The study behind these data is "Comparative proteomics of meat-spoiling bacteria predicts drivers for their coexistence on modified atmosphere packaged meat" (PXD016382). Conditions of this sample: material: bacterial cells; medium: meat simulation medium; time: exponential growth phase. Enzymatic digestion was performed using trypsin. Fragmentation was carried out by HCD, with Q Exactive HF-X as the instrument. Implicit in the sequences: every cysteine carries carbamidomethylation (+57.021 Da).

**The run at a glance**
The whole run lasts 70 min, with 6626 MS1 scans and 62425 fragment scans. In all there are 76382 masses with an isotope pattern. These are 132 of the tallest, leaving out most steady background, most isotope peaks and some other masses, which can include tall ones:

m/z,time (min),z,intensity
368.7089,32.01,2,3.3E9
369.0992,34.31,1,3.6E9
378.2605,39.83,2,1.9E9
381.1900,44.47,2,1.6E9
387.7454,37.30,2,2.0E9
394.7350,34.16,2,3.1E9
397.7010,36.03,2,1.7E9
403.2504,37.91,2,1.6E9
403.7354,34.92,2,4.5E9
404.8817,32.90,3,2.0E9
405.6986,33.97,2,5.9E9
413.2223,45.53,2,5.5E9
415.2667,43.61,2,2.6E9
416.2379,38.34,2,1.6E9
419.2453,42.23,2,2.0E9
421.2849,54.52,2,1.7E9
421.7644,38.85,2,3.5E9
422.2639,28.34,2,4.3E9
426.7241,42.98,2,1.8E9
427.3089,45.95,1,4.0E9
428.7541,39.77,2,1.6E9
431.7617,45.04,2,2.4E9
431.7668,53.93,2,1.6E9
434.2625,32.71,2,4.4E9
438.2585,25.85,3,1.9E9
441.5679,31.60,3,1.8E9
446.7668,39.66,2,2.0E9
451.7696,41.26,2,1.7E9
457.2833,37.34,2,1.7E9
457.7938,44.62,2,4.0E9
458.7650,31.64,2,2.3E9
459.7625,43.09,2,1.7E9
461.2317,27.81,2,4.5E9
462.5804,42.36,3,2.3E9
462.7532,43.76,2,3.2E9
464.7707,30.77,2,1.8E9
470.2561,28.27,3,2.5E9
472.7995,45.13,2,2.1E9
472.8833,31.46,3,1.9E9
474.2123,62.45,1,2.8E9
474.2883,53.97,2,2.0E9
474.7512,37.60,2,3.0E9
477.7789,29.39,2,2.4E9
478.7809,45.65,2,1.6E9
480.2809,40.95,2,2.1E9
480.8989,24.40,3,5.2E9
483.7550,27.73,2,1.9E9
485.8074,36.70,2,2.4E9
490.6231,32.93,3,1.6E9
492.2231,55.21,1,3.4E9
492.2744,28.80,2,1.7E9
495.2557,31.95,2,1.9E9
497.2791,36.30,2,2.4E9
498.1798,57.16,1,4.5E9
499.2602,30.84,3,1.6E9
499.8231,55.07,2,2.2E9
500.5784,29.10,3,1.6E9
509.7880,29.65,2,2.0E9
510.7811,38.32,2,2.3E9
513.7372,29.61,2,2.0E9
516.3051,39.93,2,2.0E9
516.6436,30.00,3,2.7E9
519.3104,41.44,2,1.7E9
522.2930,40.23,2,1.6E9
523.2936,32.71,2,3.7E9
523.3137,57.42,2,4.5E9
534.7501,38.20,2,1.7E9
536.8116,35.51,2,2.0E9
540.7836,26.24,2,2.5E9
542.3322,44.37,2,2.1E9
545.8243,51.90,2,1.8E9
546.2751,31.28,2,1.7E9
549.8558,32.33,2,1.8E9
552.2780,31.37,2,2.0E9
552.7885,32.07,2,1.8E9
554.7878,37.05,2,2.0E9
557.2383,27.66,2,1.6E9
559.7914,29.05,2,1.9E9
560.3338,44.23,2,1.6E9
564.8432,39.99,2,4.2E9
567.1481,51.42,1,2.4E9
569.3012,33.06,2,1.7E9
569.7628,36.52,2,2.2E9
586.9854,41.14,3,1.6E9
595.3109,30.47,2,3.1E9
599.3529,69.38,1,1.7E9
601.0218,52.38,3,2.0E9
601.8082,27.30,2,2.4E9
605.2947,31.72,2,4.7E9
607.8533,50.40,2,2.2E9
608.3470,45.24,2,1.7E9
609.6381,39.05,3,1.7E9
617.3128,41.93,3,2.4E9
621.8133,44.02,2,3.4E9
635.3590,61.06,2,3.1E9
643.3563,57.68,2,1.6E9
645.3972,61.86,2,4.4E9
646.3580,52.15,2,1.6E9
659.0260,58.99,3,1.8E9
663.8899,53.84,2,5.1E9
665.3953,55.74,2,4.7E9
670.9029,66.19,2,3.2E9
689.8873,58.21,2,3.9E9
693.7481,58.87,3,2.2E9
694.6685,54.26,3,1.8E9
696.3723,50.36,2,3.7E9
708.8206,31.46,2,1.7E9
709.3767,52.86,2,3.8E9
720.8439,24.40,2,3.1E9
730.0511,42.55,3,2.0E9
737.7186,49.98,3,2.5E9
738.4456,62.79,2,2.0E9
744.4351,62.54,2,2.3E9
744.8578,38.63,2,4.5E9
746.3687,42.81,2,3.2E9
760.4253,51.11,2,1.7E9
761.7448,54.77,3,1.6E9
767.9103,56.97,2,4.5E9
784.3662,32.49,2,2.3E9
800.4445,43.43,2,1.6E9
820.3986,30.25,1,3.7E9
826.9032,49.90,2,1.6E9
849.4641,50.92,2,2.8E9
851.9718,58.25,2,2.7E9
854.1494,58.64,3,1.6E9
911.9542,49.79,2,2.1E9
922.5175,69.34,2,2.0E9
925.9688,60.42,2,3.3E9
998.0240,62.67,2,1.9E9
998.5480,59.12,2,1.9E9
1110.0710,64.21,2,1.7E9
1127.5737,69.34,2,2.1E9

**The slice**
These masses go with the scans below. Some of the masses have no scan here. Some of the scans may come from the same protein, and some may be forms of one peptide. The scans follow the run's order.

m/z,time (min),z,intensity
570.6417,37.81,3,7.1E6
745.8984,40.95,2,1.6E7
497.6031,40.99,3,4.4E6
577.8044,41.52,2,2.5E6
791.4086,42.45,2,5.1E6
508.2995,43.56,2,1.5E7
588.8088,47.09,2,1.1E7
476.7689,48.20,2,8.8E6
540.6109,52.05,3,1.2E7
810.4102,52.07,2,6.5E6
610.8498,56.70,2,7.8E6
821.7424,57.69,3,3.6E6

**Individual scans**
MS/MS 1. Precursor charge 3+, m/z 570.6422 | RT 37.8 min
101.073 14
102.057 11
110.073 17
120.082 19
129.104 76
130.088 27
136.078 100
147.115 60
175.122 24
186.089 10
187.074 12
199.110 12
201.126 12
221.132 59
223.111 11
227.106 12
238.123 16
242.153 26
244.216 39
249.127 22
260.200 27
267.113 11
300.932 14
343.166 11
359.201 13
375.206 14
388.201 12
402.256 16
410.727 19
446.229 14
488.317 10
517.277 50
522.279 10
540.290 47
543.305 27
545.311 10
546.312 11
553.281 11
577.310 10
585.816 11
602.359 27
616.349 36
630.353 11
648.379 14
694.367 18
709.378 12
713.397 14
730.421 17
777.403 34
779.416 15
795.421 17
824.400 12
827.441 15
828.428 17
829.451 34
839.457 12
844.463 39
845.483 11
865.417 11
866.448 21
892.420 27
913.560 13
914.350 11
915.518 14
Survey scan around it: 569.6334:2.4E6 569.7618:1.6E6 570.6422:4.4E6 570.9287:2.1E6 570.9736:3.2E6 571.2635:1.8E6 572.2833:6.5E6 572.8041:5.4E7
Sequences that fit:
#1 KTFYPGTANQNEVLK	almost certain
Source protein: ABC transporter ATP-binding protein (RAK27_04430, A0AAW9JQN3)
Ion assignments:
- 147.115: y1
- 260.200: y2
- 488.317: y4
- 602.359: y5
- 730.421: y6
- 844.463: y7
- 585.816: y11^2
- 540.290: b4
- 694.367: b6
- 795.421: b7
- 866.448: b8
- 129.104: y1-18
- 130.088: y1-17
- 713.397: y6-17
- 827.441: y7-17
- 577.310: y11-17^2
- 522.279: b4-18
- 777.403: b7-18
- 343.166: int(NEV)
- 101.073: imm. Q
- 102.057: imm. E
- 120.082: imm. F
- 136.078: imm. Y

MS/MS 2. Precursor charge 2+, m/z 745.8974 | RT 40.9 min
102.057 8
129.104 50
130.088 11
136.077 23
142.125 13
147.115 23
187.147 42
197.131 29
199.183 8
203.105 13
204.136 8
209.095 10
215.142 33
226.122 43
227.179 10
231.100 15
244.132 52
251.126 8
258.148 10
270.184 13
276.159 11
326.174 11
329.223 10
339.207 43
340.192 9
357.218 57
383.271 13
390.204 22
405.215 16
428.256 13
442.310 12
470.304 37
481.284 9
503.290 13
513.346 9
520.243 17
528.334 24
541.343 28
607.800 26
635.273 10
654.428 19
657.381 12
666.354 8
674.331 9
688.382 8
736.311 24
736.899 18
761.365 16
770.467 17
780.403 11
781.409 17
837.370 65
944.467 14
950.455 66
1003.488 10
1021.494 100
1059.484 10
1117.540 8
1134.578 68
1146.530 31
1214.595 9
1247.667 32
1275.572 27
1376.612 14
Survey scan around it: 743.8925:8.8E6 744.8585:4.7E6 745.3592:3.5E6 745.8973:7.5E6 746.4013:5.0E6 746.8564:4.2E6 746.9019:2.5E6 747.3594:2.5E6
Sequences that fit:
#1 DKLLALTTDDNSGK	almost certain
Source protein: Toxic anion resistance protein (RAK27_16020, A0AAW9JZT9)
Ion assignments:
- 147.115: y1
- 204.136: y2
- 405.215: y4
- 520.243: y5
- 635.273: y6
- 837.370: y8
- 950.455: y9
- 1021.494: y10
- 1134.578: y11
- 1247.667: y12
- 688.382: y13^2
- 244.132: b2
- 357.218: b3
- 470.304: b4
- 541.343: b5
- 654.428: b6
- 129.104: y1-18
- 130.088: y1-17
- 1003.488: y10-18
- 226.122: b2-18
- 339.207: b3-18
- 340.192: b3-17
- 329.223: a3
- 442.310: a4
- 513.346: a5
- 736.899: precursor-18^2
- 199.183: int(LL-28)
- 203.105: int(TT)
- 227.179: int(LL)
Likely co-fragmented peptide: ITESDYNYINEK, 2+, precursor 744.86. Ions: b2 215.142, y2 276.159, y3 390.204, y4 503.290, y5 666.354, y6 780.403

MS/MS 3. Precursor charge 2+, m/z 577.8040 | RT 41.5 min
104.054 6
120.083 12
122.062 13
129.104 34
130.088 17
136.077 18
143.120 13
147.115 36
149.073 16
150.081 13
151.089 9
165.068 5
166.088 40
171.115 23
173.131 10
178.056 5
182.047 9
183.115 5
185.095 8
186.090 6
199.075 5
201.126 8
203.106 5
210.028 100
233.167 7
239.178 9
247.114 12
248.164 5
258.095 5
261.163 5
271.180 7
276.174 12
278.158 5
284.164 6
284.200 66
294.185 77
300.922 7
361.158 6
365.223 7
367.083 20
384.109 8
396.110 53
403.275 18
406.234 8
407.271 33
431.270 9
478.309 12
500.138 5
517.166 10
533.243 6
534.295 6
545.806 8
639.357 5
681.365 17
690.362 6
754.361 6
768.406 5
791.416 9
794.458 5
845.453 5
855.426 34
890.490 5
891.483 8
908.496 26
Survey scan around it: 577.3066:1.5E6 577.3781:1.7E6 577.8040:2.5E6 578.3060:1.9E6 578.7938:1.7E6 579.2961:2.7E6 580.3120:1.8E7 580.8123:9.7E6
Sequences that fit:
#1 VM(ox)NLFQSATK	almost certain
Source protein: ABC transporter ATP-binding protein (RAK27_04430, A0AAW9JQN3)
Ion assignments:
- 147.115: y1
- 248.164: y2
- 406.234: y4
- 534.295: y5
- 681.365: y6
- 794.458: y7
- 908.496: y8
- 247.114: b2
- 361.158: b3
- 129.104: y1-18
- 130.088: y1-17
- 890.490: y8-18
- 183.115: b2-64
- 545.806: precursor-64^2
- 104.054: imm. M
- 120.083: imm. F

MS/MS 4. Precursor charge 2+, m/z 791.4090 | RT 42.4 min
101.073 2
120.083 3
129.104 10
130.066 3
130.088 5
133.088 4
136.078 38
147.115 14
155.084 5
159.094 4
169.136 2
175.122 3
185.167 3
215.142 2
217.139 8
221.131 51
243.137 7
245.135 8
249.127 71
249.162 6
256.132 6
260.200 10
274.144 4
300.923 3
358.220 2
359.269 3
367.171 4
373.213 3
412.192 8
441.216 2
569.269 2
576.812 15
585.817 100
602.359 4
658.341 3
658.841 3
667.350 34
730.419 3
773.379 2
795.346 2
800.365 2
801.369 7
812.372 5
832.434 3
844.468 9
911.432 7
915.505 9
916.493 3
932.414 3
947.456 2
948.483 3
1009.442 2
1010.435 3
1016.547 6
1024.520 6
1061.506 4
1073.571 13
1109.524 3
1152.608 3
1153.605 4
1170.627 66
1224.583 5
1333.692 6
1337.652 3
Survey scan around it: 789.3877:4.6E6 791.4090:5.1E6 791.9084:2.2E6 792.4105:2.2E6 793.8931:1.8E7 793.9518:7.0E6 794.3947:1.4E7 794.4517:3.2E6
Relative to scan 1, the neutral mass is about 128.10 Da lighter. The peaks in common include that scan's y1, y2, y5, y6, y7 and y11^2. Shifted by that mass: that scan's b4 to 412.192 (b3 here).
Sequences that fit:
#1 TFYPGTANQNEVLK	almost certain
Source protein: ABC transporter ATP-binding protein (RAK27_04430, A0AAW9JQN3)
Ion assignments:
- 147.115: y1
- 260.200: y2
- 359.269: y3
- 602.359: y5
- 730.419: y6
- 844.468: y7
- 915.505: y8
- 1016.547: y9
- 1073.571: y10
- 1170.627: y11
- 585.817: y11^2
- 1333.692: y12
- 667.350: y12^2
- 249.127: b2
- 412.192: b3
- 129.104: y1-18
- 130.088: y1-17
- 1152.608: y11-18
- 1153.605: y11-17
- 576.812: y11-18^2
- 658.341: y12-18^2
- 658.841: y12-17^2
- 221.131: a2
- 155.084: int(PG)
- 256.132: int(PGT)
- 441.216: int(PGTAN)
- 101.073: imm. Q
- 120.083: imm. F
- 136.078: imm. Y
Likely co-fragmented peptide: IMIYNDGNNGTLTR, 2+, precursor 791.40. Ions: y1 175.122, b2 245.135, b3 358.220, y8 832.434, y10 1061.506, y11 1224.583

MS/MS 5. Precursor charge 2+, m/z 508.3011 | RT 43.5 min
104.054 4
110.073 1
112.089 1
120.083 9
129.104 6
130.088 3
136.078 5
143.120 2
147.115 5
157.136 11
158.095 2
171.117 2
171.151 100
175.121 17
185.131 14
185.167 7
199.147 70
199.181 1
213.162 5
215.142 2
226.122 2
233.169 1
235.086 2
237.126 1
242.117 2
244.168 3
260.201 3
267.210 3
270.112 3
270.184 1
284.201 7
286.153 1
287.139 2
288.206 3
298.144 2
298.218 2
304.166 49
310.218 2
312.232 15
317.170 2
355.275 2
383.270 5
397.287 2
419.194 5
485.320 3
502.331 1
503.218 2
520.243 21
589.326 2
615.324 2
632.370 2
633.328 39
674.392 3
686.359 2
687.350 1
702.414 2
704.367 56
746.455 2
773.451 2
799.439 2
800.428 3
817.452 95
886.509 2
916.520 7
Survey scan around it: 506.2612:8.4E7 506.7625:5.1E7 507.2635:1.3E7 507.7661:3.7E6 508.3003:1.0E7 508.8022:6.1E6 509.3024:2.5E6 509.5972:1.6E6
Sequences that fit:
#1 VVLALTDER	almost certain
Source protein: ABC transporter ATP-binding protein (RAK27_04430, A0AAW9JQN3)
Ion assignments:
- 175.121: y1
- 304.166: y2
- 419.194: y3
- 520.243: y4
- 633.328: y5
- 317.170: y5^2
- 704.367: y6
- 817.452: y7
- 916.520: y8
- 199.147: b2
- 312.232: b3
- 383.270: b4
- 158.095: y1-17
- 286.153: y2-18
- 287.139: y2-17
- 503.218: y4-17
- 686.359: y6-18
- 799.439: y7-18
- 800.428: y7-17
- 171.151: a2
- 355.275: a4
- 157.136: int(LA-28)
- 185.131: int(LA)
- 185.167: int(VL-28)
- 213.162: int(VL)
- 215.142: int(LT)
- 284.201: int(VLA)
- 298.218: int(LAL)
- 397.287: int(VLAL)
- 112.089: imm. R-17

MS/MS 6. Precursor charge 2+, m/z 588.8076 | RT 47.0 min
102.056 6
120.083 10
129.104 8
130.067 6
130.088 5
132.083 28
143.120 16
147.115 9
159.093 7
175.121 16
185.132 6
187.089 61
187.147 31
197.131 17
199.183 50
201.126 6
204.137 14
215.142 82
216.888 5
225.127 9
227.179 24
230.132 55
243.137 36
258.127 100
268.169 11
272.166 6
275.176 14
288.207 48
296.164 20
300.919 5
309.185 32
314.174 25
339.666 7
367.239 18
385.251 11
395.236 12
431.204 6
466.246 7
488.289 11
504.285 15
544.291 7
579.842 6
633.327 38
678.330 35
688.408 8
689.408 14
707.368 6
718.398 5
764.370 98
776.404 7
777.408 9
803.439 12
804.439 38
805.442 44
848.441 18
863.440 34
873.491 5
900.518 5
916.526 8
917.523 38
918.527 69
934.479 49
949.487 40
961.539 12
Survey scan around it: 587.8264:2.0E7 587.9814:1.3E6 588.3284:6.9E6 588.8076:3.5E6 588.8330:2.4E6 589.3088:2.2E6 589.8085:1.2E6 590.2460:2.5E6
Sequences that fit:
#1 ELAVMETDLR	almost certain
Source protein: Toxic anion resistance protein (RAK27_16020, A0AAW9JZT9)
Ion assignments:
- 175.121: y1
- 288.207: y2
- 504.285: y4
- 633.327: y5
- 764.370: y6
- 863.440: y7
- 934.479: y8
- 243.137: b2
- 314.174: b3
- 544.291: b5
- 225.127: b2-18
- 296.164: b3-18
- 395.236: b4-18
- 102.056: a1
- 215.142: a2
- 431.204: int(AVME)
Likely co-fragmented peptide: AWIDTVNVAGK, 2+, precursor 587.33. Ions: y1 147.115, y2 204.137, b2 258.127, y3 275.176, y5 488.289, y7 688.408, y8 803.439, y9 916.526

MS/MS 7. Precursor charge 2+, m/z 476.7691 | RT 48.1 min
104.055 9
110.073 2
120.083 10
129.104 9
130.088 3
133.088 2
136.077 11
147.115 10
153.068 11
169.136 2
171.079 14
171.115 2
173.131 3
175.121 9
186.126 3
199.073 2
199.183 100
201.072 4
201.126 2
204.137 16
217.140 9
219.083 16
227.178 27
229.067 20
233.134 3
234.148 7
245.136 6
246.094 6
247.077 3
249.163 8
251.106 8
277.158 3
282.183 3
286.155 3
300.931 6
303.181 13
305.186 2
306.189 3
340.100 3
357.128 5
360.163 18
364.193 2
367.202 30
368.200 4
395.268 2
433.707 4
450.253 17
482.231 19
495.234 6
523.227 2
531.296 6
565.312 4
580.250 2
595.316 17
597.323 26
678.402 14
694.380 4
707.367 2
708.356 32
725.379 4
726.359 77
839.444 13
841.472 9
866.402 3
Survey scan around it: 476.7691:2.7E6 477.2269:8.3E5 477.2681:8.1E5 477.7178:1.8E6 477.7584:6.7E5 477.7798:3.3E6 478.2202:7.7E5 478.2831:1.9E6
Sequences that fit:
#1 LIMLDYGK	almost certain
Source protein: ABC transporter ATP-binding protein (RAK27_04430, A0AAW9JQN3)
Ion assignments:
- 147.115: y1
- 204.137: y2
- 367.202: y3
- 482.231: y4
- 595.316: y5
- 726.359: y6
- 839.444: y7
- 227.178: b2
- 129.104: y1-18
- 130.088: y1-17
- 186.126: y2-18
- 199.183: a2
- 217.140: int(IM-28)
- 245.136: int(IM)
- 360.163: int(MLD)
- 523.227: int(MLDY)
- 104.055: imm. M
- 136.077: imm. Y

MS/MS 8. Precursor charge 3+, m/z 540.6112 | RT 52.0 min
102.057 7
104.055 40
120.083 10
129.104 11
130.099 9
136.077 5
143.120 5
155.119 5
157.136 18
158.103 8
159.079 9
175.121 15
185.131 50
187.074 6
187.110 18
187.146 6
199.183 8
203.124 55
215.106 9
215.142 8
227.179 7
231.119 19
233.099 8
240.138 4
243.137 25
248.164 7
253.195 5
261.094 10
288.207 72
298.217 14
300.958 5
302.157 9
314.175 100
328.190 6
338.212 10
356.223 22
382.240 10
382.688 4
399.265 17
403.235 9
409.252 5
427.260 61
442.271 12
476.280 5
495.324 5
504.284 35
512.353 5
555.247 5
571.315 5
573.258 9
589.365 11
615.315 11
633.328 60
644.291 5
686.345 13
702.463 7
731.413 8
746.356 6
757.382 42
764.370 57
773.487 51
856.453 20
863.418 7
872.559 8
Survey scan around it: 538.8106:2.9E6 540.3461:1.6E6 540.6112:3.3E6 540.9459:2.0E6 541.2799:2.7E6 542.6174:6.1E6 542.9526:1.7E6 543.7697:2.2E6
Against scan 6, the neutral mass is about 443.21 Da heavier. Shared peaks include scan 6's y1, y2, y4, y5 and y6. Moved by the same mass: scan 6's b2 to 686.345 (b6 here), b3 to 757.382 (b7 here).
Sequences that fit:
#1 DAEKELAVMETDLR	almost certain
Source protein: Toxic anion resistance protein (RAK27_16020, A0AAW9JZT9)
Ion assignments:
- 175.121: y1
- 288.207: y2
- 403.235: y3
- 504.284: y4
- 633.328: y5
- 764.370: y6
- 382.688: y6^2
- 187.074: b2
- 573.258: b5
- 686.345: b6
- 757.382: b7
- 856.453: b8
- 615.315: y5-18
- 746.356: y6-18
- 555.247: b5-18
- 159.079: a2
- 302.157: int(AVM)
- 314.175: int(ELA)
- 442.271: int(KELA)
- 102.057: imm. E
- 104.055: imm. M

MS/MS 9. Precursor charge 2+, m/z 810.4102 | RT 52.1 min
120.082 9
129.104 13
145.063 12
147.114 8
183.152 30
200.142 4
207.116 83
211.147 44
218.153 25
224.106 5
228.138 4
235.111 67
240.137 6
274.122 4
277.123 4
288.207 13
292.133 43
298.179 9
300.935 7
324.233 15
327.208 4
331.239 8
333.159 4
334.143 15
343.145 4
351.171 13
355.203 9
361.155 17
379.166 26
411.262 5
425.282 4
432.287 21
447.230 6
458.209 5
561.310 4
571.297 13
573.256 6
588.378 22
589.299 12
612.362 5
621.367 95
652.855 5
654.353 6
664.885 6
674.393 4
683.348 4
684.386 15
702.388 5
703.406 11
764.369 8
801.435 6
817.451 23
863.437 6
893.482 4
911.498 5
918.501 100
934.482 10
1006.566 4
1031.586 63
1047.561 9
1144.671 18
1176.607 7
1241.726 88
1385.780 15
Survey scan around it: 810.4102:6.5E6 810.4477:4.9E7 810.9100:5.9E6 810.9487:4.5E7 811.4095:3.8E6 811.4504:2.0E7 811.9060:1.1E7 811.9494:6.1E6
The same neutral mass as scan 8, at another charge and at about the same time. The peaks in common include that scan's b5, y2 and y6.
Sequences that fit:
#1 DAEKELAVMETDLR	highly likely
Source protein: Toxic anion resistance protein (RAK27_16020, A0AAW9JZT9)
Ion assignments:
- 288.207: y2
- 764.369: y6
- 863.437: y7
- 934.482: y8
- 1047.561: y9
- 1176.607: y10
- 652.855: y11^2
- 573.256: b5

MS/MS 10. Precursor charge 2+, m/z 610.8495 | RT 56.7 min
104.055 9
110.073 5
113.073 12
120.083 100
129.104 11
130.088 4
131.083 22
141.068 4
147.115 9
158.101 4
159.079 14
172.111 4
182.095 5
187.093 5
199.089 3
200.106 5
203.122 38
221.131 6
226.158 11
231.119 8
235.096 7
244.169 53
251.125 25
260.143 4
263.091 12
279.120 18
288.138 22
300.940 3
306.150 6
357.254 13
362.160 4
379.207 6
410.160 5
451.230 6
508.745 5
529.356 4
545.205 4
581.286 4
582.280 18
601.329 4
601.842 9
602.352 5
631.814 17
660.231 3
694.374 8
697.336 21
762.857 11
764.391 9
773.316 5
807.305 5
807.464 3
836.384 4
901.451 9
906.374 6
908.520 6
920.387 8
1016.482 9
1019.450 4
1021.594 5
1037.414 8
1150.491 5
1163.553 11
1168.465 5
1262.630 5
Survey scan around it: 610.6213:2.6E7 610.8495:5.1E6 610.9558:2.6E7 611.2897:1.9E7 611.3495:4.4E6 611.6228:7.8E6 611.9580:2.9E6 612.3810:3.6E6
Sequences that fit:
#1 QAITLLMATMK	highly likely
Source protein: ABC transporter ATP-binding protein (RAK27_04430, A0AAW9JQN3)
Ion assignments:
- 147.115: y1
- 379.207: y3
- 581.286: y5
- 694.374: y6
- 807.464: y7
- 1021.594: y9
- 200.106: b2
- 129.104: y1-18
- 130.088: y1-17
- 182.095: b2-18
- 172.111: a2
- 601.842: precursor-18^2
- 104.055: imm. M
Likely co-fragmented peptide: GTFMMVFDHYEDLPK, 3+, precursor 610.62. Ions: b2 159.079, y2 244.169, b3 306.150, y3 357.254, y5 601.329, y6 764.391, y7 901.451, y8 1016.482, y9 1163.553, y10 1262.630

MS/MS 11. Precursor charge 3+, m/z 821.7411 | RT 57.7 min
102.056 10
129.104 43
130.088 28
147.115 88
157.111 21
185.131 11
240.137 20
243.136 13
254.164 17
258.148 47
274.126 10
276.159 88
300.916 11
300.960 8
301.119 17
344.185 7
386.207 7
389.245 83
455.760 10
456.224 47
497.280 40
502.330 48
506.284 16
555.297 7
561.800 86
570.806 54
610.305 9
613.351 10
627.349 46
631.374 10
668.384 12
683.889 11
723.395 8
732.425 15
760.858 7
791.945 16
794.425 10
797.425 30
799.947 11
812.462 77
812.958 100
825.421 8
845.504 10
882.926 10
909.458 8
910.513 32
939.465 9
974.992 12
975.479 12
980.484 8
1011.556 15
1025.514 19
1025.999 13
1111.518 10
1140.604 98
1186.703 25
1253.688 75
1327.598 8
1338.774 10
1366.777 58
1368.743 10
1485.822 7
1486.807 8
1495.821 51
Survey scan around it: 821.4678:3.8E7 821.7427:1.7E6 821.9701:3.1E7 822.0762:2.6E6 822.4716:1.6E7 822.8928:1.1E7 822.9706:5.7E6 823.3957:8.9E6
Sequences that fit:
#1 ADNLTALMITHNMQDALTYGNR	highly likely
Source protein: ABC transporter ATP-binding protein (RAK27_04430, A0AAW9JQN3)
Ion assignments:
- 610.305: y5
- 723.395: y6
- 794.425: y7
- 909.458: y8
- 760.858: y13^2
- 882.926: y15^2
- 939.465: y16^2
- 974.992: y17^2
- 1025.514: y18^2
- 301.119: b3
- 157.111: y1-18
Likely co-fragmented peptide: RPSDVLEITEILEK, 2+, precursor 821.47. Ions: y1 147.115, b2 254.164, y2 276.159, y3 389.245, b4 456.224, y4 502.330, b5 555.297, y5 631.374, b6 668.384, y6 732.425, b7 797.425, b8 910.513, b10 1140.604, b11 1253.688, b12 1366.777, y13 1485.822, b13 1495.821

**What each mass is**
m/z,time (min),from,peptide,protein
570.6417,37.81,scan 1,KTFYPGTANQNEVLK,ABC transporter ATP-binding protein (A0AAW9JQN3)
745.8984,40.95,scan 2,DKLLALTTDDNSGK,Toxic anion resistance protein (A0AAW9JZT9)
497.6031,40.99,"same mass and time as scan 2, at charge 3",DKLLALTTDDNSGK,Toxic anion resistance protein (A0AAW9JZT9)
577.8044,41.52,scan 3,VM(ox)NLFQSATK,ABC transporter ATP-binding protein (A0AAW9JQN3)
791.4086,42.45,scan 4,TFYPGTANQNEVLK,ABC transporter ATP-binding protein (A0AAW9JQN3)
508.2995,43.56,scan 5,VVLALTDER,ABC transporter ATP-binding protein (A0AAW9JQN3)
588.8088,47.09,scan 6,ELAVMETDLR,Toxic anion resistance protein (A0AAW9JZT9)
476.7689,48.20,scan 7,LIMLDYGK,ABC transporter ATP-binding protein (A0AAW9JQN3)
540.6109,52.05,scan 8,DAEKELAVMETDLR,Toxic anion resistance protein (A0AAW9JZT9)
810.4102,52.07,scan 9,DAEKELAVMETDLR,Toxic anion resistance protein (A0AAW9JZT9)
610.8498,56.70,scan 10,QAITLLMATMK,ABC transporter ATP-binding protein (A0AAW9JQN3)
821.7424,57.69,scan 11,ADNLTALMITHNMQDALTYGNR,ABC transporter ATP-binding protein (A0AAW9JQN3)

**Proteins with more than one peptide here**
- Scans 1, 3, 4, 5, 7, 10 and 11: 7 peptides of ABC transporter ATP-binding protein (RAK27_04430, A0AAW9JQN3). These scans cover residues 15-29, 161-171, 192-200, 203-232 and 250-259 of its 272 residues.
- Scans 2, 6, 8 and 9: 3 peptides of Toxic anion resistance protein (RAK27_16020, A0AAW9JZT9). These scans cover residues 379-406 of its 408 residues.